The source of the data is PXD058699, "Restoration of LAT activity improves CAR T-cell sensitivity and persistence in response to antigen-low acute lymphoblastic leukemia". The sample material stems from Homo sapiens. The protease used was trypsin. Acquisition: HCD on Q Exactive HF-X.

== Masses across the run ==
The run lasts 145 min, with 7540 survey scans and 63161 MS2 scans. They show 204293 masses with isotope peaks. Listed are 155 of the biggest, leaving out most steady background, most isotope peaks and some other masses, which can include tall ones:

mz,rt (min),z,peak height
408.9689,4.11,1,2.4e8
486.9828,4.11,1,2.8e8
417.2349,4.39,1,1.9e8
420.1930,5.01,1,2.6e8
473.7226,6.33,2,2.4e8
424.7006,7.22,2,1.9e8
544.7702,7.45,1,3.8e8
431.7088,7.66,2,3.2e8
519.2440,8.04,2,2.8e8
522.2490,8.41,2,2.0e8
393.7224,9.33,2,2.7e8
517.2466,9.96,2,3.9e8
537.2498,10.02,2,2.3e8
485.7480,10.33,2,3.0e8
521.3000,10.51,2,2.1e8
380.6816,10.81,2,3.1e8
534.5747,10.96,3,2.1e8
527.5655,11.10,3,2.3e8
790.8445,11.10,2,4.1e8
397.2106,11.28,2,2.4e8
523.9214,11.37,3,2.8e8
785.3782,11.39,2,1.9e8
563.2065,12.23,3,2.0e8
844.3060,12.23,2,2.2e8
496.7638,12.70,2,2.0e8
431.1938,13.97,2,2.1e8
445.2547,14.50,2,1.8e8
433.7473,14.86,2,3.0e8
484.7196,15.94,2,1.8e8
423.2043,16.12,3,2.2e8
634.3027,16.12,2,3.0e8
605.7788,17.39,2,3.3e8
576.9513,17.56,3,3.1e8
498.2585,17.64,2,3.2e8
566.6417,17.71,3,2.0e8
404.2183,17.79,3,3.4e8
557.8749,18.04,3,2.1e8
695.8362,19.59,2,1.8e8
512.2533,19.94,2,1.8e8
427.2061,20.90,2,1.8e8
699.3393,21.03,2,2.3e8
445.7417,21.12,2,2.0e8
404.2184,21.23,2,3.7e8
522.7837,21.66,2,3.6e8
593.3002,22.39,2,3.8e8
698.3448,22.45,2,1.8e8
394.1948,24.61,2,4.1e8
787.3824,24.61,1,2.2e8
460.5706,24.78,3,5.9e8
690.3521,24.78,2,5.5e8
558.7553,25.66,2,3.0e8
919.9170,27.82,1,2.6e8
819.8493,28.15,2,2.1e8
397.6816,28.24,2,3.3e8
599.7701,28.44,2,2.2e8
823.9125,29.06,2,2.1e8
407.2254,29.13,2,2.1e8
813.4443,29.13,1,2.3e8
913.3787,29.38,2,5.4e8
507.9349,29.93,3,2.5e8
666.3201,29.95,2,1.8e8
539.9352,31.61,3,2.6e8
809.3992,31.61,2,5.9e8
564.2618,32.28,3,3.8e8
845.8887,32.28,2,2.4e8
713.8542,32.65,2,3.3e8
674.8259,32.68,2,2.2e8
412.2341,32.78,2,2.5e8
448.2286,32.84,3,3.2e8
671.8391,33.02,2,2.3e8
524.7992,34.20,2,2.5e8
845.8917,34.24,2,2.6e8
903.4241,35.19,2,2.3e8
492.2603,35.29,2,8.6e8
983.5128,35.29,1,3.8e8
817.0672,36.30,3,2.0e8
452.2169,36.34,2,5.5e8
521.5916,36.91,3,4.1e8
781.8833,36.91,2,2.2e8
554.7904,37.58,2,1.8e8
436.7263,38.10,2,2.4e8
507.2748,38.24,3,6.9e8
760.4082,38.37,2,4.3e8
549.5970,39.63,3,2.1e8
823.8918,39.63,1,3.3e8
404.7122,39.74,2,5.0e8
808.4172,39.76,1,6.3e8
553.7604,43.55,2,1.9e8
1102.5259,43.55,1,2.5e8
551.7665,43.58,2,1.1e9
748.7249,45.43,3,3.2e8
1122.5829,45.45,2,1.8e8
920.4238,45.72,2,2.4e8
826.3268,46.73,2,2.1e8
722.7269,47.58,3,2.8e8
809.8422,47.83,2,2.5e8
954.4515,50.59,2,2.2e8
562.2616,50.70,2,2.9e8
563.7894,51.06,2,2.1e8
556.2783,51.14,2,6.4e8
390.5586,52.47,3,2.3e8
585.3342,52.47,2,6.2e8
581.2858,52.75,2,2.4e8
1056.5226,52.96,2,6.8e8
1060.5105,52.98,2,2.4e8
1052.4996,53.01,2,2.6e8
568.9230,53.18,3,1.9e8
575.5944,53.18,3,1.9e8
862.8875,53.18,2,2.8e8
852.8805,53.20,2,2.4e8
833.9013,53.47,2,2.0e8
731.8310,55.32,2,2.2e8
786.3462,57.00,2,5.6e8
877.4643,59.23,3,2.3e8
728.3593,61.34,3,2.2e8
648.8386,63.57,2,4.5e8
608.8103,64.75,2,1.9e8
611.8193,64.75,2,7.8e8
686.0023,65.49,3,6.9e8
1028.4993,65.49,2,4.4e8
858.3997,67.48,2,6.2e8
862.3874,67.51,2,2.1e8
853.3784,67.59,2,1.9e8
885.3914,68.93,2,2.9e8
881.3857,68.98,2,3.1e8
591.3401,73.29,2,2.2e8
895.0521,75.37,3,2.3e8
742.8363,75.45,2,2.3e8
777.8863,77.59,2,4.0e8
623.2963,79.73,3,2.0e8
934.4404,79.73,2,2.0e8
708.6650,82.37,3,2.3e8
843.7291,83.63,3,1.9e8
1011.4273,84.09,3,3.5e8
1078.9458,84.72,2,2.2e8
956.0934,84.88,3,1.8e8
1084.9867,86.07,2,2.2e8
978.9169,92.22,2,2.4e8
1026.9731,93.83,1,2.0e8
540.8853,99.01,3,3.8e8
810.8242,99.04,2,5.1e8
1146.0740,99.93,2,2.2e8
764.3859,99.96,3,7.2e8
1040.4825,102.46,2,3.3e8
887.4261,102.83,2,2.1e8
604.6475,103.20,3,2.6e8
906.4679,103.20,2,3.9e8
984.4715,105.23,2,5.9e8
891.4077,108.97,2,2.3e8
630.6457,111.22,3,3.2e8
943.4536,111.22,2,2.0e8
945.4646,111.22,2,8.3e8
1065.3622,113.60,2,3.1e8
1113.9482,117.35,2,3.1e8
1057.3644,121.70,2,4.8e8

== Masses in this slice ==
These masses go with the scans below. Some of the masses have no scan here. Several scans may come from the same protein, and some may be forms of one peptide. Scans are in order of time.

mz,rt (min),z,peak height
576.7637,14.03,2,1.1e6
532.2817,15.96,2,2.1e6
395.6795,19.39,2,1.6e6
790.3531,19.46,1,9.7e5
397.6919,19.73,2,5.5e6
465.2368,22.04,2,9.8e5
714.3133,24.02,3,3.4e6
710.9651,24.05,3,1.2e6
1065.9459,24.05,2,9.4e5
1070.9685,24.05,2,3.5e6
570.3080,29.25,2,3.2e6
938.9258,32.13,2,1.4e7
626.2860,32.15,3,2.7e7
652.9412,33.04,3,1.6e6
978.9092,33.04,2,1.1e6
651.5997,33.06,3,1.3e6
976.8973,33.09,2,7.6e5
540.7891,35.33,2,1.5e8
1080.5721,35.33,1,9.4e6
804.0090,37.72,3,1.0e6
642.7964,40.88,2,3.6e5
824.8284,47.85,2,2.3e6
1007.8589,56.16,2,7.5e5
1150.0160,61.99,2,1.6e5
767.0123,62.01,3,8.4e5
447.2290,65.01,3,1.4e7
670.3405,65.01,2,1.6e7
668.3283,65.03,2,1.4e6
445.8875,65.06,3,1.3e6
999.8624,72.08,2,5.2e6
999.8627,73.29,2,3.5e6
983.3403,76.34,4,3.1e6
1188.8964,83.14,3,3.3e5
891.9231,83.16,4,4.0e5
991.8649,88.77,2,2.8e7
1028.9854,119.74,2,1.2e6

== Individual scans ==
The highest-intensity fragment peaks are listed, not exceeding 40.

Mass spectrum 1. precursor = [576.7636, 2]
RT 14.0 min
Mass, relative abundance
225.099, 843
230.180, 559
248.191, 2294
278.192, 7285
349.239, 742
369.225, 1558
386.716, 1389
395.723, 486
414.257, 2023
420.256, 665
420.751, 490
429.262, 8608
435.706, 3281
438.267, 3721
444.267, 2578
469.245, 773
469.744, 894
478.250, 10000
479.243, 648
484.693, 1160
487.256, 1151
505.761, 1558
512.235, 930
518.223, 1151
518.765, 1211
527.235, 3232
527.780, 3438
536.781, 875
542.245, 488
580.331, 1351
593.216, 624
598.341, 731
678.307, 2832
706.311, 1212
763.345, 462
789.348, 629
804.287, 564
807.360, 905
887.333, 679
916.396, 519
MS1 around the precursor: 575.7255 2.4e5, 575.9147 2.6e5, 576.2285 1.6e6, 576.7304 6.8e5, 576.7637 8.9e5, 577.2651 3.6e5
Interpreted peaks: 230.180: y2-18 | 248.191: y2 | 349.239: y3 | 527.780: prec-98(2+) | 706.311: b6-98 | 804.287: b6 | 807.360: b7-98 | 887.333: b7-18
Proposed sequence: R[Label:13C(6)]TS[Phospho]EEDTPK[Label:2H(4)], probability 0.35 / R[Label:13C(6)]T[Phospho]SEEDTPK[Label:2H(4)], probability 0.20
Source protein: Inhibitor of growth protein 5 (ING5, Q8WYH8), if the peptide is right

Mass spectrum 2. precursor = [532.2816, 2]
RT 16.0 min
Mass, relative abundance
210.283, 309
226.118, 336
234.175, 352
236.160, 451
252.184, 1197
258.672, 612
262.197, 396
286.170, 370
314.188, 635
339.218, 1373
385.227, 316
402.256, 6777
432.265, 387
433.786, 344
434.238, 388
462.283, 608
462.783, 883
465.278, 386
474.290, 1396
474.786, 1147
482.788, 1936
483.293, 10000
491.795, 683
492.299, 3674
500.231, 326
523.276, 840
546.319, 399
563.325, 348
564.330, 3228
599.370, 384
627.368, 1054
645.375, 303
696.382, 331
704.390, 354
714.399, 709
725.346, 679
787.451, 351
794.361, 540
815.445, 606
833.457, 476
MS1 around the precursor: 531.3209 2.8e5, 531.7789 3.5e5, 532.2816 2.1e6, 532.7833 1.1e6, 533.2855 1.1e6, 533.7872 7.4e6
Interpreted peaks: 226.118: int PQ | 234.175: y2-18 | 252.184: y2 | 262.197: b2 | 314.188: b6-98(2+) | 339.218: y3 | 402.256: b4-98 | 483.293: prec-98(2+) | 500.231: b4 | 523.276: prec-18(2+) | 546.319: y5-18 | 564.330: y5 | 627.368: b6-98 | 704.390: y7-98 | 714.399: b7-98 | 725.346: b6 | 794.361: b7-18 | 815.445: b8-98
Proposed sequence: R[Label:13C(6)]VGT[Phospho]PQSTK[Label:2H(4)], probability 0.99
Source protein: Telomeric repeat-binding factor 1 (TERF1, P54274)

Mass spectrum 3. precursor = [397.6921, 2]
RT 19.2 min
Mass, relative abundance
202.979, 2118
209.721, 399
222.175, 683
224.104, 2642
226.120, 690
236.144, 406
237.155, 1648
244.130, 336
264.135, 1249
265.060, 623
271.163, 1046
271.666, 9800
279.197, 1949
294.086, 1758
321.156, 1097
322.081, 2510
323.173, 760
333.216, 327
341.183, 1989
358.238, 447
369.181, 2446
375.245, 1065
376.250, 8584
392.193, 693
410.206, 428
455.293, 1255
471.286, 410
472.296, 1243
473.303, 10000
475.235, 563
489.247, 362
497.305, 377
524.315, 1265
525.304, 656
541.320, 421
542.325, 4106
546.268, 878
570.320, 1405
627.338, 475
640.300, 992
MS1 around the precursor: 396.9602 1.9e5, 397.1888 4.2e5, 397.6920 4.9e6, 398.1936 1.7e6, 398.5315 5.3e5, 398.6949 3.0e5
Interpreted peaks: 222.175: y2 | 224.104: b3-98 | 226.120: int PGA | 237.155: y5(2+) | 265.060: int PS[Phospho] | 271.666: y6-98(2+) | 279.197: y3 | 294.086: a3 | 321.156: b4-98 | 322.081: b3 | 323.173: int PPGA | 358.238: y4-18 | 369.181: y7(2+) | 376.250: y4 | 473.303: y5 | 475.235: b6-98 | 542.325: y6-98 | 546.268: b7-98 | 640.300: y6
Proposed sequence: GPS[Phospho]PPGAK[Label:2H(4)], probability 0.99
Source protein: ATPase WRNIP1 (WRNIP1, Q96S55)

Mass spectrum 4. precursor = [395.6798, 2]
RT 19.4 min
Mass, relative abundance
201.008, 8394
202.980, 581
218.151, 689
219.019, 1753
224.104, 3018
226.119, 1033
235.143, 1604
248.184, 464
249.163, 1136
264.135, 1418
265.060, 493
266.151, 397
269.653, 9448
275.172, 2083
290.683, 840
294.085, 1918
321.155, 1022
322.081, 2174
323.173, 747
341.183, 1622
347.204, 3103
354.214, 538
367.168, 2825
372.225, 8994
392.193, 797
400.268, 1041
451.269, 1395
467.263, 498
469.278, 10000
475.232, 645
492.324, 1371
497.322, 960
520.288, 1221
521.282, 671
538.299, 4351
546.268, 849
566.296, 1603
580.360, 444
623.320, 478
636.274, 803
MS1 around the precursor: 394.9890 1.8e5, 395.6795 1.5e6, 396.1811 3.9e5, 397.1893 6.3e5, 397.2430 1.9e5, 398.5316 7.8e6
Against scan 3, the neutral mass is about 4.02 Da lighter. The peaks in common include that scan's b3. Shifted by that mass, divided by the ion's charge: scan 3's y2 to 218.151, y3 to 275.172, y4 to 372.225, y5 to 469.278, y5(2+) to 235.143.
Interpreted peaks: 218.151: y2 | 224.104: b3-98 | 226.119: int PGA | 235.143: y5(2+) | 265.060: int PS[Phospho] | 269.653: y6-98(2+) | 275.172: y3 | 294.085: a3 | 321.155: b4-98 | 322.081: b3 | 323.173: int PPGA | 354.214: y4-18 | 367.168: y7(2+) | 372.225: y4 | 469.278: y5 | 475.232: b6-98 | 538.299: y6-98 | 546.268: b7-98 | 636.274: y6
Proposed sequence: GPS[Phospho]PPGAK, probability 0.99
Source protein: ATPase WRNIP1 (WRNIP1, Q96S55)

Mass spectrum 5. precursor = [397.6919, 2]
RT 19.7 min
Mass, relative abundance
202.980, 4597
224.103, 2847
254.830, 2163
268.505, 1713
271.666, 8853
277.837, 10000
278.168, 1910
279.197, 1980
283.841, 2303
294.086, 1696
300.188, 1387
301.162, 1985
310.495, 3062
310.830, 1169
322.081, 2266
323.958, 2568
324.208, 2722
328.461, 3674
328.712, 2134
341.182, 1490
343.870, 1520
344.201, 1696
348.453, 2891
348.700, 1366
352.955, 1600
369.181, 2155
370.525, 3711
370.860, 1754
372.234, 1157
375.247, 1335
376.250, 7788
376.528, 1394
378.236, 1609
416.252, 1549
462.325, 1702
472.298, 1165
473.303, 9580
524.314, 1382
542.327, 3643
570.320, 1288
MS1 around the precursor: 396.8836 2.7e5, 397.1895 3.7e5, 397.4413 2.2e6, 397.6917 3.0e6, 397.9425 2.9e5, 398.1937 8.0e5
The same precursor as scan 3 and at about the same time. The peaks in common include that scan's b3, y3, y4, y5 and y7(2+).
Interpreted peaks: 224.103: b3-98 | 271.666: y6-98(2+) | 279.197: y3 | 294.086: a3 | 322.081: b3 | 348.700: prec-98(2+) | 369.181: y7(2+) | 376.250: y4 | 473.303: y5 | 542.327: y6-98
Proposed sequence: GPS[Phospho]PPGAK[Label:2H(4)], probability 0.99
Source protein: ATPase WRNIP1 (WRNIP1, Q96S55)

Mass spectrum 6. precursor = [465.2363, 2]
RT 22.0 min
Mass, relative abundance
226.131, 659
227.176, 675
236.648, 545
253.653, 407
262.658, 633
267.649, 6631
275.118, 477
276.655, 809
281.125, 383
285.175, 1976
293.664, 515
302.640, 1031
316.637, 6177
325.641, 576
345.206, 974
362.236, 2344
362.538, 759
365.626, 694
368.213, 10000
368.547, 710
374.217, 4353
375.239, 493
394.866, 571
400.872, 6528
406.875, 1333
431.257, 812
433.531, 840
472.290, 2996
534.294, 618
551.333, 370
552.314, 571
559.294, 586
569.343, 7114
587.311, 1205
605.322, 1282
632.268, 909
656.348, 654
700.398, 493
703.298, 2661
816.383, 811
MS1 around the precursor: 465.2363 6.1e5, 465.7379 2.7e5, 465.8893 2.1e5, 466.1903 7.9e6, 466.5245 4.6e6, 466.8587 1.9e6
Interpreted peaks: 227.176: b2 | 345.206: y3-17 | 362.236: y3 | 431.257: y4-98 | 605.322: y6-98 | 703.298: y6 | 816.383: y7
Proposed sequence: IISSS[Phospho]PNK[Label:2H(4)], probability 0.30 / IIS[Phospho]SSPNK[Label:2H(4)], probability 0.15 / IISS[Phospho]SPNK[Label:2H(4)], probability 0.05
Source protein: Zinc finger protein 507 (ZNF507, Q8TCN5), if the peptide is right

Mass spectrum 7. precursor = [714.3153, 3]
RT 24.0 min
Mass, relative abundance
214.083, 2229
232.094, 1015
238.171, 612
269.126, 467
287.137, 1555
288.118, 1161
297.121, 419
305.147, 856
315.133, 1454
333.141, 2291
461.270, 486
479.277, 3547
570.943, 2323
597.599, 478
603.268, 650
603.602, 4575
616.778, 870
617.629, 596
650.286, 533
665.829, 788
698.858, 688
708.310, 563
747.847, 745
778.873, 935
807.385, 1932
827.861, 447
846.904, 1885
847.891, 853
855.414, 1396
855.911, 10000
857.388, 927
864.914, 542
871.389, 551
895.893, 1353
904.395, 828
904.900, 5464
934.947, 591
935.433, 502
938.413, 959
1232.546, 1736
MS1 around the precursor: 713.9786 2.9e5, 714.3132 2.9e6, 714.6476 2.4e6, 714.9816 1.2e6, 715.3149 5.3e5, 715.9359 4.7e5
Interpreted peaks: 214.083: b3-18 | 232.094: b3 | 238.171: y2 | 288.118: int GTE | 305.147: a4 | 315.133: b4-18 | 333.141: b4 | 461.270: y5-18 | 479.277: y5 | 698.858: y14-98(2+) | 708.310: prec-18(3+) | 747.847: y14(2+) | 778.873: y15-98(2+) | 807.385: y16-98(2+) | 827.861: y15(2+) | 855.911: y17-98(2+) | 871.389: y8 | 895.893: y17-18(2+) | 904.900: y17(2+) | 934.947: y19-98(2+)
Proposed sequence: SSGTPGC[Carbamidomethyl]SSGTER[Label:13C(6)]PQS[Phospho]PGSSK[Label:2H(4)], probability 0.85
Source protein: Fanconi anemia group M protein (FANCM, Q8IYD8)

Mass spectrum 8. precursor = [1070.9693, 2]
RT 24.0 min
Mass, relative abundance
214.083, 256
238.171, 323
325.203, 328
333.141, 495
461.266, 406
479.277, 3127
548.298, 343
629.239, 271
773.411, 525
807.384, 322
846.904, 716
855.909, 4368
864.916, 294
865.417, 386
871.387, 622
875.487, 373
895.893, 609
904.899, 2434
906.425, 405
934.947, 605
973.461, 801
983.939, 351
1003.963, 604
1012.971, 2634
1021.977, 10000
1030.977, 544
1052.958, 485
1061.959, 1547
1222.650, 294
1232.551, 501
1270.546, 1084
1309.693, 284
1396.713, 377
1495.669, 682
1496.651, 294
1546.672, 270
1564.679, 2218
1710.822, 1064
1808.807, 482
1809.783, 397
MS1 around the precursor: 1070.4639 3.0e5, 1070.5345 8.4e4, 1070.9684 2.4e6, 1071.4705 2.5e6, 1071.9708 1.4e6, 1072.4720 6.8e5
Same neutral mass as scan 7, at another charge and at about the same time. Shared peaks include that scan's b4, y2, y5, y8 and y17(2+).
Interpreted peaks: 214.083: b3-18 | 238.171: y2 | 325.203: y3 | 333.141: b4 | 461.266: y5-18 | 479.277: y5 | 548.298: y6-98 | 629.239: b7-18 | 773.411: y8-98 | 807.384: y16-98(2+) | 855.909: y17-98(2+) | 871.387: y8 | 895.893: y17-18(2+) | 904.899: y17(2+) | 934.947: y19-98(2+) | 983.939: y19(2+) | 1021.977: prec-98(2+) | 1061.959: prec-18(2+) | 1222.650: y12-98 | 1270.546: b13 | 1396.713: y14-98 | 1495.669: b15 | 1564.679: b16-98 | 1710.822: y17-98 | 1808.807: y17
Proposed sequence: SSGTPGC[Carbamidomethyl]SSGTER[Label:13C(6)]PQS[Phospho]PGSSK[Label:2H(4)], probability 0.99
Source protein: Fanconi anemia group M protein (FANCM, Q8IYD8)

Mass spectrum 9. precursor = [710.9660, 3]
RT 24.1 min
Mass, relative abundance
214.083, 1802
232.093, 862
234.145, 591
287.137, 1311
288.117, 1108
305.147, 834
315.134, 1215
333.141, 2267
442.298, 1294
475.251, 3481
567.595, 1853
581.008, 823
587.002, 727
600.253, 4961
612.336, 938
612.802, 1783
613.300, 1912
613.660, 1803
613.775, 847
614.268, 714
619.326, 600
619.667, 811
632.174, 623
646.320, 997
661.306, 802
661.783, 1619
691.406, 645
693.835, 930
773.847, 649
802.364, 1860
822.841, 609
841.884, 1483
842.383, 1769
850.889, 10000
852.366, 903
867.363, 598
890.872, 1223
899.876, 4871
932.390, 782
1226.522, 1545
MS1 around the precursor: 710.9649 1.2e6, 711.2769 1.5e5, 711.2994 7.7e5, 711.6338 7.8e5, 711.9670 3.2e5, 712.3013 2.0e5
Relative to scan 7, this peptide measures about 10.05 Da lighter. Recurring here: scan 7's b3 and b4. Moved by the same mass, divided by the ion's charge: scan 7's y15(2+) to 822.841, y17(2+) to 899.876.
Interpreted peaks: 214.083: b3-18 | 232.093: b3 | 234.145: y2 | 288.117: int GTE | 305.147: a4 | 315.134: b4-18 | 333.141: b4 | 475.251: y5 | 693.835: y14-98(2+) | 773.847: y15-98(2+) | 802.364: y16-98(2+) | 822.841: y15(2+) | 850.889: y17-98(2+) | 867.363: y8 | 890.872: y17-18(2+) | 899.876: y17(2+)
Proposed sequence: SSGTPGC[Carbamidomethyl]SSGTERPQS[Phospho]PGSSK, probability 0.85
Source protein: Fanconi anemia group M protein (FANCM, Q8IYD8)

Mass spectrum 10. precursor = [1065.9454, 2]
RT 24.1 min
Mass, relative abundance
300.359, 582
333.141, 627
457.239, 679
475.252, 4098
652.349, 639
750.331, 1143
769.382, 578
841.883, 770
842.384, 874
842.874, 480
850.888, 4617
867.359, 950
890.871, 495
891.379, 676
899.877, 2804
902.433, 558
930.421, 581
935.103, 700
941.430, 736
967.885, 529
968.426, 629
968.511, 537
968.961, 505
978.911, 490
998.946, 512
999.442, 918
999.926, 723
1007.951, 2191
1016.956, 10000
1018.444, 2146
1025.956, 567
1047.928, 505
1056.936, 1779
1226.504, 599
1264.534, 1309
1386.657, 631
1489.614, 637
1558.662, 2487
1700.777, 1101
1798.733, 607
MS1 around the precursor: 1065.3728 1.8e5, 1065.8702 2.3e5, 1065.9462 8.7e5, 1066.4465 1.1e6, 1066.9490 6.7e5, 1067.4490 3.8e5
Same neutral mass as scan 9, in a different charge state and at about the same time. Recurring here: that scan's b4, y5, y8 and y17(2+).
Interpreted peaks: 333.141: b4 | 457.239: y5-18 | 475.252: y5 | 769.382: y8-98 | 850.888: y17-98(2+) | 867.359: y8 | 890.871: y17-18(2+) | 891.379: y17-18(2+) 13C | 899.877: y17(2+) | 978.911: y19(2+) | 1016.956: prec-98(2+) | 1056.936: prec-18(2+) | 1264.534: b13 | 1386.657: y14-98 | 1489.614: b15 | 1558.662: b16-98 | 1700.777: y17-98 | 1798.733: y17
Proposed sequence: SSGTPGC[Carbamidomethyl]SSGTERPQS[Phospho]PGSSK, probability 0.90
Source protein: Fanconi anemia group M protein (FANCM, Q8IYD8)

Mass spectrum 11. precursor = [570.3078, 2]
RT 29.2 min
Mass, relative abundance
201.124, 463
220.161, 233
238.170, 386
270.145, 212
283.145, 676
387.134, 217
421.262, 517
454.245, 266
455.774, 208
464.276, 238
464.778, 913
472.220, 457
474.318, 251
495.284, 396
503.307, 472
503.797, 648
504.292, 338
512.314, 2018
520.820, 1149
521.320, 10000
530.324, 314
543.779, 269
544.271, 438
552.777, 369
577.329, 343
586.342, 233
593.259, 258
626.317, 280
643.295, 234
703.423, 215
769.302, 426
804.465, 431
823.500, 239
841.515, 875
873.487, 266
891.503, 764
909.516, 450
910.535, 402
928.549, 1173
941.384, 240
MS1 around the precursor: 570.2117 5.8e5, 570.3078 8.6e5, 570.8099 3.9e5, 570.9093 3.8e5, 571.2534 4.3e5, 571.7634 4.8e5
Interpreted peaks: 201.124: b2 | 220.161: y2-18 | 238.170: y2 | 270.145: b3-98 | 421.262: y8-98(2+) | 464.778: y9-98(2+) | 521.320: prec-98(2+) | 703.423: b7-98 | 804.465: b8-98 | 841.515: y8-98 | 891.503: b9-98 | 928.549: y9-98
Proposed sequence: LSS[Phospho]LR[Label:13C(6)]ASTSK[Label:2H(4)], probability 0.60 / LSSLR[Label:13C(6)]AS[Phospho]TSK[Label:2H(4)], probability 0.25 / LSSLR[Label:13C(6)]AST[Phospho]SK[Label:2H(4)], probability 0.10
Source protein: Small ribosomal subunit protein eS6 (RPS6, P62753)

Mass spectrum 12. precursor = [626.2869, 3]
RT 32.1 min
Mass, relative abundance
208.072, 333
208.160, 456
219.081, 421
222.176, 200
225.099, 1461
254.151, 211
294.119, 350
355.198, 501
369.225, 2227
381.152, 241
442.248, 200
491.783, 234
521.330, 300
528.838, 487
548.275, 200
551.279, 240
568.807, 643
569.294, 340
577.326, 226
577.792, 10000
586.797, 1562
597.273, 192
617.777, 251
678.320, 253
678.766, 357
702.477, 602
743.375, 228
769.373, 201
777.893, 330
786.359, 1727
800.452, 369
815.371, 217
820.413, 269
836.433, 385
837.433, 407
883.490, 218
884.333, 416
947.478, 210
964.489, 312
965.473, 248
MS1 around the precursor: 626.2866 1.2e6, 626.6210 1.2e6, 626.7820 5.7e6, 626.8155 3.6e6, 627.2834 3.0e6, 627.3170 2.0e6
Interpreted peaks: 222.176: y2 | 225.099: b2 | 294.119: b3-98 | 381.152: b4-98 | 521.330: y5 | 551.279: y10(2+) | 597.273: y16(3+) | 678.320: b7-98 | 678.766: b12(2+) | 743.375: y14(2+) | 777.893: y15-98(2+) | 836.433: y8 | 837.433: y8 13C | 964.489: y9
Proposed sequence: SHS[Phospho]SPSLHQDEAPTTAK[Label:2H(4)], probability 0.70 / SHSS[Phospho]PSLHQDEAPTTAK[Label:2H(4)], probability 0.25 / SHSSPS[Phospho]LHQDEAPTTAK[Label:2H(4)], probability 0.05
Source protein: PH and SEC7 domain-containing protein 4 (PSD4, Q8NDX1)

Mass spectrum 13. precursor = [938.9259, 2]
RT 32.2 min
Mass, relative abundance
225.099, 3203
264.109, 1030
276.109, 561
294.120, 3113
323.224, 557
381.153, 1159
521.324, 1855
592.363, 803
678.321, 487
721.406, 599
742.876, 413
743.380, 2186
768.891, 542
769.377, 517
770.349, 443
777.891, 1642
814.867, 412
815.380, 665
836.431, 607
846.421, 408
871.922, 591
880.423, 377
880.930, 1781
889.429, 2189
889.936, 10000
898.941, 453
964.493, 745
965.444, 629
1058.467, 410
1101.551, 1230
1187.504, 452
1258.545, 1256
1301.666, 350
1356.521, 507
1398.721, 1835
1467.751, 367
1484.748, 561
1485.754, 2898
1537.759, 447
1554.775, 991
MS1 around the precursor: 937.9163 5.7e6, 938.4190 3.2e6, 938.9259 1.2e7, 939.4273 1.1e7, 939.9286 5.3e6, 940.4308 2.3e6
Interpreted peaks: 225.099: b2 | 294.120: b3-98 | 323.224: y3 | 381.153: b4-98 | 521.324: y5 | 592.363: y6 | 678.321: b7-98 | 721.406: y7 | 743.380: y14(2+) | 777.891: y15-98(2+) | 814.867: b16-98(2+) | 815.380: b8-98 | 836.431: y8 | 846.421: y16-98(2+) | 889.936: prec-98(2+) | 964.493: y9 | 1058.467: b10-98 | 1101.551: y10 | 1187.504: b11-98 | 1258.545: b12-98 | 1301.666: y12 | 1356.521: b12 | 1398.721: y13 | 1467.751: y14-18 | 1485.754: y14 | 1554.775: y15-98
Proposed sequence: SHS[Phospho]SPSLHQDEAPTTAK[Label:2H(4)], probability 0.95
Source protein: PH and SEC7 domain-containing protein 4 (PSD4, Q8NDX1)

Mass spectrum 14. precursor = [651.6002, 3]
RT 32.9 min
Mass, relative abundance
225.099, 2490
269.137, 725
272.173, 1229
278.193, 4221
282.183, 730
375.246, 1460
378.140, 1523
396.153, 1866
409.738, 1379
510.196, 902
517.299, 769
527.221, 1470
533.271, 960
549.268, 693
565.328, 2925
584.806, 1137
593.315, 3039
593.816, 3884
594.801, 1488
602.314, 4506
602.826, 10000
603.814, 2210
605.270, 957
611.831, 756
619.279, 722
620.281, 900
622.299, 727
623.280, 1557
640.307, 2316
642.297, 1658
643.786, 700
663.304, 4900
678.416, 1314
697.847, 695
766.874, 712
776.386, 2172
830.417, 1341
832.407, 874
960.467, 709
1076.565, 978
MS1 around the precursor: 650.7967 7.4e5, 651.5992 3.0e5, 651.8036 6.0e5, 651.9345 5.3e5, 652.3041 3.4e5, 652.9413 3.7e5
Interpreted peaks: 225.099: b2 | 517.299: y5 | 549.268: y10(2+) | 697.847: y13(2+) | 832.407: y8 | 960.467: y9
Proposed sequence: SHS[Phospho]S[Phospho]PSLHQDEAPTTAK, probability 0.60 / S[Phospho]HSS[Phospho]PSLHQDEAPTTAK, probability 0.10 / SHSS[Phospho]PS[Phospho]LHQDEAPTTAK, probability 0.05 / SHS[Phospho]SPS[Phospho]LHQDEAPTTAK, probability 0.05
Source protein: PH and SEC7 domain-containing protein 4 (PSD4, Q8NDX1)

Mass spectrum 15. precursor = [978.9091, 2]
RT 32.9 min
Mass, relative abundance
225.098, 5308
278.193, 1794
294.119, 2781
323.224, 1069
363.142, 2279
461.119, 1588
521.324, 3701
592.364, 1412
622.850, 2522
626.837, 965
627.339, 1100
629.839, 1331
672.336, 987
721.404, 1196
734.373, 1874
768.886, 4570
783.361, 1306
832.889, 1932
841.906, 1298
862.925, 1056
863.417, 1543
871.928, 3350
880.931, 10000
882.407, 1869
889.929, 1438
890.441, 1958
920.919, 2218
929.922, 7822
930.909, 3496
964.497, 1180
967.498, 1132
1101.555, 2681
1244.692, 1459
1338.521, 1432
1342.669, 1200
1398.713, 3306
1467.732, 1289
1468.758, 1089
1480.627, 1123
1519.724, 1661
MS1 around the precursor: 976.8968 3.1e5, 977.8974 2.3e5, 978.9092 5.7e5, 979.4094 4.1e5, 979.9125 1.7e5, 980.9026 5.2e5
Relative to scan 13, this peptide measures about 79.97 Da heavier. Shared peaks include scan 13's b2, y3, y5, y6, y7, y9, y10 and y13. Shifted by that mass, divided by the ion's charge: scan 13's y14(2+) to 783.361.
Interpreted peaks: 225.098: b2 | 294.119: b3-98 | 323.224: y3 | 461.119: b4-98 | 521.324: y5 | 592.364: y6 | 721.404: y7 | 734.373: y14-98(2+) | 783.361: y14(2+) | 929.922: prec-98(2+) | 964.497: y9 | 1101.555: y10 | 1338.521: b12-98 | 1398.713: y13 | 1467.732: y14-98
Proposed sequence: SHS[Phospho]S[Phospho]PSLHQDEAPTTAK[Label:2H(4)], probability 0.90 / S[Phospho]HSS[Phospho]PSLHQDEAPTTAK[Label:2H(4)], probability 0.10
Source protein: PH and SEC7 domain-containing protein 4 (PSD4, Q8NDX1)

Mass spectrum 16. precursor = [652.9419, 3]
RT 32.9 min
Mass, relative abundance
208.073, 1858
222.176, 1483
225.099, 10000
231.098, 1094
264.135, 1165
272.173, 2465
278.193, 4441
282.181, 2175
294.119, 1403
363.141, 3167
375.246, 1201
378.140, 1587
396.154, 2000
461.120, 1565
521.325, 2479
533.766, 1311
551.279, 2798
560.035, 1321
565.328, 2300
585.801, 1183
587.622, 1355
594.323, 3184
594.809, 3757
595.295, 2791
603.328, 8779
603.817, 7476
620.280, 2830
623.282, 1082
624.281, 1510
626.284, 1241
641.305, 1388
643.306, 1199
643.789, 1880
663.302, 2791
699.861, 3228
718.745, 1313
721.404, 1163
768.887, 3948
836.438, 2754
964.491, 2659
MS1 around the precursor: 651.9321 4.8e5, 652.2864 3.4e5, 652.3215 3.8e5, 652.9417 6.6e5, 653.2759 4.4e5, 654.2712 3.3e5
The same neutral mass as scan 15, in a different charge state and at about the same time. Shared peaks include that scan's b2, y5, y7 and y9.
Interpreted peaks: 222.176: y2 | 225.099: b2 | 294.119: b3-98 | 461.120: b4-98 | 521.325: y5 | 551.279: y10(2+) | 620.280: prec-98(3+) | 699.861: y13(2+) | 718.745: b12(2+) | 721.404: y7 | 836.438: y8 | 964.491: y9
Proposed sequence: SHS[Phospho]S[Phospho]PSLHQDEAPTTAK[Label:2H(4)], probability 0.95
Source protein: PH and SEC7 domain-containing protein 4 (PSD4, Q8NDX1)

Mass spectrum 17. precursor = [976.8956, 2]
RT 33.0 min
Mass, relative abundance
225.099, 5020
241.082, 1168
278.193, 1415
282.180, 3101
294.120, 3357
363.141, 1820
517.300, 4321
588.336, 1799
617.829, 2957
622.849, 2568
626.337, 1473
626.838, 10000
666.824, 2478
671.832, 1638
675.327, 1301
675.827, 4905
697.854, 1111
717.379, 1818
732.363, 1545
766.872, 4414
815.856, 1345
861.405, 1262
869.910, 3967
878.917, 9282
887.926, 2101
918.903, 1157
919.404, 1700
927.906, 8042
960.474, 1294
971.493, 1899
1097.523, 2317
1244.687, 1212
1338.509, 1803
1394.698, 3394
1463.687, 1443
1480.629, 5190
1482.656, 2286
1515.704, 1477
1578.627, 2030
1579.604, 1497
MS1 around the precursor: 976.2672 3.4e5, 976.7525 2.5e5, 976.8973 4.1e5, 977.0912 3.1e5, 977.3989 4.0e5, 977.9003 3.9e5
Relative to scan 15, the neutral mass is about 4.03 Da lighter. Shared peaks include scan 15's b2. Shifted by that mass: that scan's y5 to 517.300, y6 to 588.336, y7 to 717.379, y9 to 960.474, y10 to 1097.523.
Interpreted peaks: 225.099: b2 | 294.120: b3-98 | 517.300: y5 | 588.336: y6 | 697.854: y13(2+) | 717.379: y7 | 732.363: y14-98(2+) | 815.856: y15-98(2+) | 927.906: prec-98(2+) | 960.474: y9 | 1097.523: y10 | 1338.509: b12-98 | 1394.698: y13
Proposed sequence: SHS[Phospho]S[Phospho]PSLHQDEAPTTAK, probability 0.98
Source protein: PH and SEC7 domain-containing protein 4 (PSD4, Q8NDX1)

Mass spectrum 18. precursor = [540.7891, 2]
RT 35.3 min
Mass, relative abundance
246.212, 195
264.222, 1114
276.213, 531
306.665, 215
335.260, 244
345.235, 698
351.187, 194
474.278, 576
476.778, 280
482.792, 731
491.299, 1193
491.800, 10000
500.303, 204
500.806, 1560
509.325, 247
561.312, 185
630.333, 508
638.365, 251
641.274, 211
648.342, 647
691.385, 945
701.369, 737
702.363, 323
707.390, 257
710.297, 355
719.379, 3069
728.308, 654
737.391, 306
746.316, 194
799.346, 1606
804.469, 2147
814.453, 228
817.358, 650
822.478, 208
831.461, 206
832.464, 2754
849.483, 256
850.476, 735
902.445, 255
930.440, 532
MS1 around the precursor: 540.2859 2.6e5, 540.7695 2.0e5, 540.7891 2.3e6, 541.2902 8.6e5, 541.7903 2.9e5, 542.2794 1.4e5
Interpreted peaks: 246.212: y2-18 | 264.222: y2 | 276.213: b2 | 335.260: y3 | 345.235: b3-98 | 474.278: b4-98 | 491.800: prec-98(2+) | 509.325: y5 | 561.312: b5-98 | 638.365: y6 | 641.274: b5-18 | 648.342: b6-98 | 707.390: y7-98 | 719.379: b7-98 | 728.308: b6-18 | 746.316: b6 | 799.346: b7-18 | 817.358: b7 | 832.464: b8-98 | 902.445: a8 | 930.440: b8
Proposed sequence: R[Label:13C(6)]LS[Phospho]ESSALK[Label:2H(4)], probability 0.99
Source protein: ATPase WRNIP1 (WRNIP1, Q96S55)

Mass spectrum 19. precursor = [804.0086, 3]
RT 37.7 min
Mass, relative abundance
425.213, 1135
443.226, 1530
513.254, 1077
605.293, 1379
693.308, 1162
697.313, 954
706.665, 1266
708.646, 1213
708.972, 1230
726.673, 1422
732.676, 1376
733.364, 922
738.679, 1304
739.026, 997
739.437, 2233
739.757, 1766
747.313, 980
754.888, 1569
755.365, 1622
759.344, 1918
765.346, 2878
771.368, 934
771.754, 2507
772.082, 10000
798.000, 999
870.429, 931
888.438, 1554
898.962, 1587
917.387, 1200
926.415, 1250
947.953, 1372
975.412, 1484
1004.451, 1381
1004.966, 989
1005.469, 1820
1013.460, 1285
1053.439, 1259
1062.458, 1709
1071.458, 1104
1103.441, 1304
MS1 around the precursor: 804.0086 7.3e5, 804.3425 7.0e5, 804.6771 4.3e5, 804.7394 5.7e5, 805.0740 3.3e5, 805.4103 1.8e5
Interpreted peaks: 425.213: y4-18 | 443.226: y4 | 513.254: y10(2+) | 605.293: y12(2+) | 798.000: prec-18(3+) | 870.429: y9-18 | 888.438: y9 | 1071.458: y21-98(2+) | 1103.441: b21(2+)
Proposed sequence: AVSSSSER[Label:13C(6)]GS[Phospho]S[Phospho]PSHSATSVHTSV, probability 0.20 / AVS[Phospho]SSSER[Label:13C(6)]GSS[Phospho]PSHSATSVHTSV, probability 0.05 / AVS[Phospho]SSS[Phospho]ER[Label:13C(6)]GSSPSHSATSVHTSV, probability 0.05 / AVSS[Phospho]S[Phospho]SER[Label:13C(6)]GSSPSHSATSVHTSV, probability 0.05
Source protein: Phosphatidylinositol-3-phosphate phosphatase MTMR1 (MTMR1, Q13613), if the peptide is right

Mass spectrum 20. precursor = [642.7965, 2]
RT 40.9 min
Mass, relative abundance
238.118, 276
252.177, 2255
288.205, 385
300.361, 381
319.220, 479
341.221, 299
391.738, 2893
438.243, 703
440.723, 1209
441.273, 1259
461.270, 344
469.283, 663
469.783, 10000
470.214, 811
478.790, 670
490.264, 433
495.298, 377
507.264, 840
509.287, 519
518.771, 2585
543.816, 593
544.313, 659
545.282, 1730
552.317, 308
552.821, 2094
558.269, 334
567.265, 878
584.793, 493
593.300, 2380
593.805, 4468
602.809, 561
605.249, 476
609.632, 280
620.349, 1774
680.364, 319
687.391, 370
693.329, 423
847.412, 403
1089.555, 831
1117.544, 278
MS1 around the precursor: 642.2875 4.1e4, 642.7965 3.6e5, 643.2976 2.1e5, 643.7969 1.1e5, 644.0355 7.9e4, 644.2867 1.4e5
Interpreted peaks: no assignments
Proposed sequence: unknown

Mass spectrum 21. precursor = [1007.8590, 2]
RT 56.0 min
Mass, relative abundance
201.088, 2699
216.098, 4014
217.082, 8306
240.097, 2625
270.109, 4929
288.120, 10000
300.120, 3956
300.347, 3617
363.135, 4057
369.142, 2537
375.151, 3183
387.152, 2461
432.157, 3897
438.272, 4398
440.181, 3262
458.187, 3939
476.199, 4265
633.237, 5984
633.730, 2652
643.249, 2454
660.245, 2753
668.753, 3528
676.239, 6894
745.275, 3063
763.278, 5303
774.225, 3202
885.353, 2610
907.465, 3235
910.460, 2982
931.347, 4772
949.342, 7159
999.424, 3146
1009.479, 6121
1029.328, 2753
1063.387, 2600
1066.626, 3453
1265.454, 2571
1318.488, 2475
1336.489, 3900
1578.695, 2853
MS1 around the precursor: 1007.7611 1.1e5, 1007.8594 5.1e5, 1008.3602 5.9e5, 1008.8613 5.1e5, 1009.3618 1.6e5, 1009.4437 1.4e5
Interpreted peaks: 201.088: int EA | 216.098: b3 | 217.082: int SE | 288.120: y3-18 | 363.135: b4 | 375.151: y4-18 | 432.157: b5-98 | 476.199: y5-18 | 676.239: b7-98 | 763.278: b8-98 | 774.225: b7 | 949.342: b9-98 | 1029.328: b9-18 | 1063.387: b10-98 | 1265.454: b12-98 | 1336.489: b13-98
Proposed sequence: SGAM[Oxidation]S[Phospho]PM[Oxidation]SWNSDASTSEAS, probability 0.95
Source protein: FAS-associated death domain protein (FADD, Q13158)

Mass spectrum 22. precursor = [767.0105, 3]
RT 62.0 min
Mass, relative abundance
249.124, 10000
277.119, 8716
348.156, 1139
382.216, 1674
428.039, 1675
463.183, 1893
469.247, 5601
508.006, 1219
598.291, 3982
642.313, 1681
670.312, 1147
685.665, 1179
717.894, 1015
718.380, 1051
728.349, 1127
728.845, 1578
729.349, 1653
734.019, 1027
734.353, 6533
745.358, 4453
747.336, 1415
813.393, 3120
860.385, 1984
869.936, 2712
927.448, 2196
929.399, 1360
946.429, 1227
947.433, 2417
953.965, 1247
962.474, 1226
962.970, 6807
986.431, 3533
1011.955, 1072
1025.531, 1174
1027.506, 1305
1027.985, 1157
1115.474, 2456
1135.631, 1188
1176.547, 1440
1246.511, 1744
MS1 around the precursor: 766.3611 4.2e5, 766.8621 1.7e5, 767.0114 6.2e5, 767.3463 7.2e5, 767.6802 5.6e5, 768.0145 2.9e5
Interpreted peaks: 249.124: a2 | 277.119: b2 | 348.156: b3 | 382.216: y4 | 463.183: b4 | 469.247: y5 | 598.291: y6 | 728.845: b13-98(2+) | 729.349: b13-98(2+) 13C | 734.353: prec-98(3+) | 745.358: y7 | 747.336: y14-98(2+) | 813.393: y15-98(2+) | 860.385: y8 | 869.936: y16-98(2+) | 927.448: y17-98(2+) | 962.970: y18-98(2+) | 986.431: y10-98 | 1011.955: y18(2+) | 1115.474: y11-98 | 1246.511: y12-98
Proposed sequence: FEADLK[Label:2H(4)]DK[Label:2H(4)]MEGS[Phospho]DFESSGGR[Label:13C(6)], probability 0.99
Source protein: Inhibitor of growth protein 5 (ING5, Q8WYH8)

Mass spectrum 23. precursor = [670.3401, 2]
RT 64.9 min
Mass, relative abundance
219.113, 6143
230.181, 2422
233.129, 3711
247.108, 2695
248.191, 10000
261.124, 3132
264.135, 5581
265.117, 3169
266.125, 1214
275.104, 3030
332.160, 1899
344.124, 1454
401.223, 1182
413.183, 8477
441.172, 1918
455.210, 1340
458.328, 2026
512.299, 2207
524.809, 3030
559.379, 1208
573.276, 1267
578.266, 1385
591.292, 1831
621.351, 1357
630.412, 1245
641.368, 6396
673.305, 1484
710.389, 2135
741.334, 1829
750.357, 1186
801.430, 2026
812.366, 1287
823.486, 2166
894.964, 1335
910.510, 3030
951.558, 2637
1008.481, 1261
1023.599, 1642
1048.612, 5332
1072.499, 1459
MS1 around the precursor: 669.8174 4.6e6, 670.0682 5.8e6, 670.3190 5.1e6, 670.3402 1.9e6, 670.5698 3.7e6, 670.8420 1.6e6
Interpreted peaks: 219.113: b2 | 266.125: int GAH | 401.223: b4-18 | 512.299: y10-98(2+) | 621.351: prec-98(2+) | 641.368: y6 | 710.389: y7-98 | 823.486: y8-98 | 910.510: y9-98 | 1008.481: y9 | 1023.599: y10-98
Proposed sequence: FALSLS[Phospho]PGAHQK[Label:2H(4)], probability 0.85
Source protein: Myeloid differentiation primary response protein MyD88 (MYD88, Q99836)

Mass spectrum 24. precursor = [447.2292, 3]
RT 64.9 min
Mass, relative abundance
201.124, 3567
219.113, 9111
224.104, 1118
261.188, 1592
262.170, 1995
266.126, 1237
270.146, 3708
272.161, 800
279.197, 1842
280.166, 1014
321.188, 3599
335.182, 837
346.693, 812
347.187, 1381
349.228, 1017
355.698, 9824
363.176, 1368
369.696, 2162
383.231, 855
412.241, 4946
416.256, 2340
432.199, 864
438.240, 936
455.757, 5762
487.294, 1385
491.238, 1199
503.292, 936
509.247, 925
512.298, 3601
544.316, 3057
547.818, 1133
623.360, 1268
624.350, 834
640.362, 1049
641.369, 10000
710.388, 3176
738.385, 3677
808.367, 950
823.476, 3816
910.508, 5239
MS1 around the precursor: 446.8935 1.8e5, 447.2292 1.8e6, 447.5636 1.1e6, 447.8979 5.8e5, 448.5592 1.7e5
Interpreted peaks: 201.124: int LS | 219.113: b2 | 261.188: y2-18 | 262.170: y2-17 | 266.126: int HQ | 272.161: int ALS | 279.197: y2 | 321.188: y6(2+) | 355.698: y7-98(2+) | 363.176: int PGAH | 412.241: y8-98(2+) | 416.256: y3 | 455.757: y9-98(2+) | 487.294: y4 | 491.238: int PGAHQ | 512.298: y10-98(2+) | 544.316: y5 | 547.818: y11-98(2+) | 641.369: y6 | 710.388: y7-98 | 808.367: y7 | 823.476: y8-98 | 910.508: y9-98
Proposed sequence: FALSLS[Phospho]PGAHQK[Label:2H(4)], probability 0.99
Source protein: Myeloid differentiation primary response protein MyD88 (MYD88, Q99836)

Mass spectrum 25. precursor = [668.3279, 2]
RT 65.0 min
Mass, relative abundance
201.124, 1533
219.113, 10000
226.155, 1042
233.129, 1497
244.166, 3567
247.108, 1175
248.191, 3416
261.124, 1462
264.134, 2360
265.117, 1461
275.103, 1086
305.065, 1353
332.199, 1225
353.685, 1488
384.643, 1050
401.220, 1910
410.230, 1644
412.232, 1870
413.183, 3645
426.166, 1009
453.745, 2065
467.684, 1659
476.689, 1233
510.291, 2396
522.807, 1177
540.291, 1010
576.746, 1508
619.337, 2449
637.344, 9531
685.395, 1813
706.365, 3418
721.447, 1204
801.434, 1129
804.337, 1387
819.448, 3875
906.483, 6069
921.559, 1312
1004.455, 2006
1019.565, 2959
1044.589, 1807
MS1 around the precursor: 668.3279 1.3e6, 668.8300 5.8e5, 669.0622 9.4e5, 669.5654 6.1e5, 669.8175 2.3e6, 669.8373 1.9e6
Relative to scan 23, the neutral mass is about 4.02 Da lighter. Recurring here: scan 23's b2. Shifted by that mass: scan 23's y6 to 637.344, y9 to 1004.455.
Interpreted peaks: 201.124: int LS | 219.113: b2 | 332.199: b3 | 353.685: y7-98(2+) | 401.220: b4-18 | 410.230: y8-98(2+) | 412.232: y3 | 453.745: y9-98(2+) | 510.291: y10-98(2+) | 540.291: y5 | 619.337: prec-98(2+) | 637.344: y6 | 706.365: y7-98 | 804.337: y7 | 819.448: y8-98 | 906.483: y9-98 | 1004.455: y9 | 1019.565: y10-98
Proposed sequence: FALSLS[Phospho]PGAHQK, probability 0.99
Source protein: Myeloid differentiation primary response protein MyD88 (MYD88, Q99836)

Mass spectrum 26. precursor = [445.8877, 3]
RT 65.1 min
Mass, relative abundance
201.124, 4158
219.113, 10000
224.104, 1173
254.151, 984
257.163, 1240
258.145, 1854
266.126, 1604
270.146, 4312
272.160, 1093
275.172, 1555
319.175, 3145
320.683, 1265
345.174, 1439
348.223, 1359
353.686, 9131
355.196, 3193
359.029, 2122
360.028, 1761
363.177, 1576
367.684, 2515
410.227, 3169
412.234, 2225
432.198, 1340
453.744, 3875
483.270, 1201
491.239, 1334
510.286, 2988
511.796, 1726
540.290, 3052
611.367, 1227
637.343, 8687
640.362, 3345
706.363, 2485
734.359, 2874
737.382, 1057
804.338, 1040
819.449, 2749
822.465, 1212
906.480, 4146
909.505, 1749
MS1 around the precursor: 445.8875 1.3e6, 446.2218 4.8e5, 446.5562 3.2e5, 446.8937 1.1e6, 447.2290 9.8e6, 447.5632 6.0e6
Same neutral mass as scan 25, at another charge and at about the same time. Recurring here: scan 25's b2, y3, y5, y6 and y7.
Interpreted peaks: 201.124: int LS | 219.113: b2 | 254.151: int ALS-18 | 257.163: y2-18 | 258.145: y2-17 | 266.126: int HQ | 272.160: int ALS | 275.172: y2 | 319.175: y6(2+) | 353.686: y7-98(2+) | 363.177: int PGAH | 410.227: y8-98(2+) | 412.234: y3 | 453.744: y9-98(2+) | 483.270: y4 | 491.239: int PGAHQ | 510.286: y10-98(2+) | 540.290: y5 | 637.343: y6 | 706.363: y7-98 | 804.338: y7 | 819.449: y8-98 | 906.480: y9-98
Proposed sequence: FALSLS[Phospho]PGAHQK, probability 0.99
Source protein: Myeloid differentiation primary response protein MyD88 (MYD88, Q99836)

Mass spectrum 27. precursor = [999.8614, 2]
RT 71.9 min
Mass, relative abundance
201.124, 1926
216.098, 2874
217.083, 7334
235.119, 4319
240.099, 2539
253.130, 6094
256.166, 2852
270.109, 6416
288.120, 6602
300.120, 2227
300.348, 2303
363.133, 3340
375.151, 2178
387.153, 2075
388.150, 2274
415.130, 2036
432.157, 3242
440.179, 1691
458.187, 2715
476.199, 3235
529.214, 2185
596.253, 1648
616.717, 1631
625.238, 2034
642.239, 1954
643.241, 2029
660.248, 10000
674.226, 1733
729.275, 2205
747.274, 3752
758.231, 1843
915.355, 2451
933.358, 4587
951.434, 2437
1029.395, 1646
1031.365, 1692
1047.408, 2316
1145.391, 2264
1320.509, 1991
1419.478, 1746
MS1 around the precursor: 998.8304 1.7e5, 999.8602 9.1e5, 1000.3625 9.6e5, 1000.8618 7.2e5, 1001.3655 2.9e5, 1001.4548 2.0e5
Relative to scan 21, this peptide measures about 16.00 Da lighter. Recurring here: scan 21's b3 and b4. Moved by the same mass: that scan's b7 to 758.231.
Interpreted peaks: 216.098: b3 | 217.083: int SE | 288.120: y3-18 | 363.133: b4 | 375.151: y4-18 | 432.157: b5-98 | 476.199: y5-18 | 529.214: b6-98 | 660.248: b7-98 | 747.274: b8-98 | 758.231: b7 | 933.358: b9-98 | 1047.408: b10-98 | 1145.391: b10 | 1320.509: b13-98
Proposed sequence: SGAM[Oxidation]S[Phospho]PMSWNSDASTSEAS, probability 0.95
Source protein: FAS-associated death domain protein (FADD, Q13158)

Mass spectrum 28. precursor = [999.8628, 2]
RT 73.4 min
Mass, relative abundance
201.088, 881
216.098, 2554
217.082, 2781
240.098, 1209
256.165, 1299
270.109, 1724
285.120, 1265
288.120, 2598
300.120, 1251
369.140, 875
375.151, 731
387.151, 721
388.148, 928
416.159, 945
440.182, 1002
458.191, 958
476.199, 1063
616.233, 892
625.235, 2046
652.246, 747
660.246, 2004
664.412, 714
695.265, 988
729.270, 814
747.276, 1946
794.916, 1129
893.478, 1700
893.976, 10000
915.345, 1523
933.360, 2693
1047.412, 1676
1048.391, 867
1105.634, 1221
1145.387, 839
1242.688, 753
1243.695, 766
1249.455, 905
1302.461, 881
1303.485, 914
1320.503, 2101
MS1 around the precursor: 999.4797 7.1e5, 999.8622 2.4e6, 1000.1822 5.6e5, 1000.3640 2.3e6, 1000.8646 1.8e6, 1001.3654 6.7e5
Interpreted peaks: 216.098: b3 | 288.120: y3-18 | 375.151: y4-18 | 388.148: int NSDA | 416.159: b5-98 | 476.199: y5-18 | 660.246: b7-98 | 747.276: b8-98 | 933.360: b9-98 | 1047.412: b10-98 | 1145.387: b10 | 1249.455: b12-98 | 1320.503: b13-98
Proposed sequence: SGAMS[Phospho]PM[Oxidation]SWNSDASTSEAS, probability 0.80 / SGAMSPM[Oxidation]S[Phospho]WNSDASTSEAS, probability 0.05
Source protein: FAS-associated death domain protein (FADD, Q13158)

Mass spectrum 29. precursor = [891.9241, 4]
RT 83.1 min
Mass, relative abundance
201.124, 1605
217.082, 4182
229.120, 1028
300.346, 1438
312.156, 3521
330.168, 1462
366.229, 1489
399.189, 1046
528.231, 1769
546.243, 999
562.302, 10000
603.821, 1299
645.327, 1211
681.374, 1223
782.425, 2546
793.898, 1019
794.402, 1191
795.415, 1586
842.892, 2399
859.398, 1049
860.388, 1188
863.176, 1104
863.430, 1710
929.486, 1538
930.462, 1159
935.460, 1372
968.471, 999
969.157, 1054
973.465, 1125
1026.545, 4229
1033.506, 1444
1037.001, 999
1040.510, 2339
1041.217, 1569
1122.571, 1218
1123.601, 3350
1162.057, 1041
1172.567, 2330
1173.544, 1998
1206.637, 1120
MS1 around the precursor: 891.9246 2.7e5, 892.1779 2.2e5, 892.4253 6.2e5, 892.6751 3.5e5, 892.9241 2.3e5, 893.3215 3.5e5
Interpreted peaks: 201.124: int IS | 217.082: b2 | 229.120: int EV | 312.156: b3-18 | 330.168: b3 | 366.229: y3 | 399.189: b4-18 | 528.231: b5-18 | 546.243: b5 | 562.302: y10(2+) | 603.821: y11-98(2+) | 681.374: y6 | 782.425: y7 | 929.486: y8 | 1026.545: y9 | 1037.001: b18(2+) | 1123.601: y10 | 1172.567: b21-98(2+) | 1206.637: y11-98
Proposed sequence: DTISEVSDFK[Label:2H(4)]PQNHNEVQSTT[Phospho]PPFTTVDSQK[Label:2H(4)], probability 0.85
Source protein: Fanconi anemia group M protein (FANCM, Q8IYD8)

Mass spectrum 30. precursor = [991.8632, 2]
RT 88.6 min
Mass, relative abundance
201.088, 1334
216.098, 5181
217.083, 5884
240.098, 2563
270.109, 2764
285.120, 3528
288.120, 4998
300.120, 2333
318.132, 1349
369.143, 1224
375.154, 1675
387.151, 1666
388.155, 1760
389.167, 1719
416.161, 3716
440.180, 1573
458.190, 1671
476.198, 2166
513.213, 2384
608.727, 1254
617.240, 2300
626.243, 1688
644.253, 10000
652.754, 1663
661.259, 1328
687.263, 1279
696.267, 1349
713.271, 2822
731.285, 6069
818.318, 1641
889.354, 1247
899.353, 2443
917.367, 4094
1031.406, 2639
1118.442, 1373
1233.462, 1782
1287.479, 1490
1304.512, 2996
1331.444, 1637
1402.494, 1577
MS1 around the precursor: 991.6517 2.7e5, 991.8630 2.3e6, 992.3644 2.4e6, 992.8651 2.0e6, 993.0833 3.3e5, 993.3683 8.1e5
Interpreted peaks: 201.088: int EA | 216.098: b3 | 217.083: int SE | 288.120: y3-18 | 300.120: int TSE-18 | 318.132: int TSE | 375.154: y4-18 | 389.167: int TSEA | 416.161: b5-98 | 476.198: y5-18 | 513.213: b6-98 | 644.253: b7-98 | 731.285: b8-98 | 917.367: b9-98 | 1031.406: b10-98 | 1118.442: b11-98 | 1233.462: b12-98 | 1304.512: b13-98 | 1331.444: b12 | 1402.494: b13
Proposed sequence: SGAMS[Phospho]PMSWNSDASTSEAS, probability 0.85 / S[Phospho]GAMSPMSWNSDASTSEAS, probability 0.10 / SGAMSPMS[Phospho]WNSDASTSEAS, probability 0.05
Source protein: FAS-associated death domain protein (FADD, Q13158)

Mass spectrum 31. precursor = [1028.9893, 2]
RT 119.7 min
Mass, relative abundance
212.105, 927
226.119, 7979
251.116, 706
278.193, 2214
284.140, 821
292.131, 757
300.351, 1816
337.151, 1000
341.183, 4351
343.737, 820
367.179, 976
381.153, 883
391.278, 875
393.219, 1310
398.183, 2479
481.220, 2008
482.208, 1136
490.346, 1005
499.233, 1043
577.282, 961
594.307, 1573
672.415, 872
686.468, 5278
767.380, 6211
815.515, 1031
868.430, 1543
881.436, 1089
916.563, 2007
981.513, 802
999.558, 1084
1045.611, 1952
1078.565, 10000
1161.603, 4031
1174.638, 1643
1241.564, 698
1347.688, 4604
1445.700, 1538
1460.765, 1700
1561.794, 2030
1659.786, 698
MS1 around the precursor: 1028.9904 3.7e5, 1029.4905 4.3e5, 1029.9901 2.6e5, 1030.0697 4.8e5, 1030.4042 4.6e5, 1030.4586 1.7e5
Interpreted peaks: no assignments
Proposed sequence: not identified

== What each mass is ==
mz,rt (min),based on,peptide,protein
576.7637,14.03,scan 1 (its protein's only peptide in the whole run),R[Label:13C(6)]TS[Phospho]EEDTPK[Label:2H(4)] (only a guess),"ING5, if the peptide is right (rests on one peptide)"
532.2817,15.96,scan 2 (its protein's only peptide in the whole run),R[Label:13C(6)]VGT[Phospho]PQSTK[Label:2H(4)],TERF1 (rests on one peptide)
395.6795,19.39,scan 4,GPS[Phospho]PPGAK,WRNIP1
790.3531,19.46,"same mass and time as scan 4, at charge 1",GPS[Phospho]PPGAK,WRNIP1
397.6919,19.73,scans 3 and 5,GPS[Phospho]PPGAK[Label:2H(4)],WRNIP1
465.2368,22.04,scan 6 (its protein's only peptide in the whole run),IISSS[Phospho]PNK[Label:2H(4)] (only a guess),"ZNF507, if the peptide is right (rests on one peptide)"
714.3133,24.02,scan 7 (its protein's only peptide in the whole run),SSGTPGC[Carbamidomethyl]SSGTER[Label:13C(6)]PQS[Phospho]PGSSK[Label:2H(4)],FANCM (rests on one peptide)
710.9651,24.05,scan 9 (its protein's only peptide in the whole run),SSGTPGC[Carbamidomethyl]SSGTERPQS[Phospho]PGSSK,FANCM (rests on one peptide)
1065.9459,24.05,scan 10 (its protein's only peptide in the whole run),SSGTPGC[Carbamidomethyl]SSGTERPQS[Phospho]PGSSK,FANCM (rests on one peptide)
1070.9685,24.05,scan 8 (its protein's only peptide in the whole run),SSGTPGC[Carbamidomethyl]SSGTER[Label:13C(6)]PQS[Phospho]PGSSK[Label:2H(4)],FANCM (rests on one peptide)
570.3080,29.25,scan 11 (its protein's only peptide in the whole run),LSS[Phospho]LR[Label:13C(6)]ASTSK[Label:2H(4)] (site uncertain),RPS6 (rests on one peptide)
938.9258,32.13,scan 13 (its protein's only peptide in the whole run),SHS[Phospho]SPSLHQDEAPTTAK[Label:2H(4)],PSD4 (rests on one peptide)
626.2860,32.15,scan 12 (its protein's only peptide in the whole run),SHS[Phospho]SPSLHQDEAPTTAK[Label:2H(4)] (site uncertain),PSD4 (rests on one peptide)
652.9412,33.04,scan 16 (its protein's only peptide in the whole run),SHS[Phospho]S[Phospho]PSLHQDEAPTTAK[Label:2H(4)],PSD4 (rests on one peptide)
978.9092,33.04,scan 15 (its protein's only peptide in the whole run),SHS[Phospho]S[Phospho]PSLHQDEAPTTAK[Label:2H(4)] (site uncertain),PSD4 (rests on one peptide)
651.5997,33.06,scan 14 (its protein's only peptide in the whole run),SHS[Phospho]S[Phospho]PSLHQDEAPTTAK (site uncertain),PSD4 (rests on one peptide)
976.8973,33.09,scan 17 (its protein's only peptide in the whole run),SHS[Phospho]S[Phospho]PSLHQDEAPTTAK,PSD4 (rests on one peptide)
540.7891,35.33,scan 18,R[Label:13C(6)]LS[Phospho]ESSALK[Label:2H(4)],WRNIP1
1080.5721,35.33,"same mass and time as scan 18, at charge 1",R[Label:13C(6)]LS[Phospho]ESSALK[Label:2H(4)],WRNIP1
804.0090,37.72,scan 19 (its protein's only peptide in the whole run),AVSSSSER[Label:13C(6)]GS[Phospho]S[Phospho]PSHSATSVHTSV (only a guess),"MTMR1, if the peptide is right (rests on one peptide)"
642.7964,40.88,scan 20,unlabelled,-
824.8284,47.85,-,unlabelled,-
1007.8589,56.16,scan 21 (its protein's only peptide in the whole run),SGAM[Oxidation]S[Phospho]PM[Oxidation]SWNSDASTSEAS,FADD (rests on one peptide)
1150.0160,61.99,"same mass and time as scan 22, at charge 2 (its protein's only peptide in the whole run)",FEADLK[Label:2H(4)]DK[Label:2H(4)]MEGS[Phospho]DFESSGGR[Label:13C(6)],ING5 (rests on one peptide)
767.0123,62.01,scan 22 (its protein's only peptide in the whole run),FEADLK[Label:2H(4)]DK[Label:2H(4)]MEGS[Phospho]DFESSGGR[Label:13C(6)],ING5 (rests on one peptide)
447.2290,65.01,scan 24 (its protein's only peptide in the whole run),FALSLS[Phospho]PGAHQK[Label:2H(4)],MYD88 (rests on one peptide)
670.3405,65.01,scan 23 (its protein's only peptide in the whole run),FALSLS[Phospho]PGAHQK[Label:2H(4)],MYD88 (rests on one peptide)
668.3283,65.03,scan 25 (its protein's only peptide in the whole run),FALSLS[Phospho]PGAHQK,MYD88 (rests on one peptide)
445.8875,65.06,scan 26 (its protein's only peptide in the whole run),FALSLS[Phospho]PGAHQK,MYD88 (rests on one peptide)
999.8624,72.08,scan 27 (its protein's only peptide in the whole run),SGAM[Oxidation]S[Phospho]PMSWNSDASTSEAS,FADD (rests on one peptide)
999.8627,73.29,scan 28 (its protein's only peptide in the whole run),SGAMS[Phospho]PM[Oxidation]SWNSDASTSEAS (site uncertain),FADD (rests on one peptide)
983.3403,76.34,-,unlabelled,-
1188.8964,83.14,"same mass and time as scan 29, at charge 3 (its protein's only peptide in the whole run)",DTISEVSDFK[Label:2H(4)]PQNHNEVQSTT[Phospho]PPFTTVDSQK[Label:2H(4)],FANCM (rests on one peptide)
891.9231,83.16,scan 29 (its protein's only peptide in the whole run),DTISEVSDFK[Label:2H(4)]PQNHNEVQSTT[Phospho]PPFTTVDSQK[Label:2H(4)],FANCM (rests on one peptide)
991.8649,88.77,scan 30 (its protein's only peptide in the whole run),SGAMS[Phospho]PMSWNSDASTSEAS (site uncertain),FADD (rests on one peptide)
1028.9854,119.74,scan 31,unlabelled,-

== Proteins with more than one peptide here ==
- Scans 3, 4, 5 and 18: 2 peptides of ATPase WRNIP1 (WRNIP1, Q96S55). These scans cover residues 63-70 and 73-81 of its 665 residues.
- Scans 7, 8, 9, 10 and 29: 2 peptides of Fanconi anemia group M protein (FANCM, Q8IYD8). These scans cover residues 19-39 and 1740-1770 of its 2048 residues.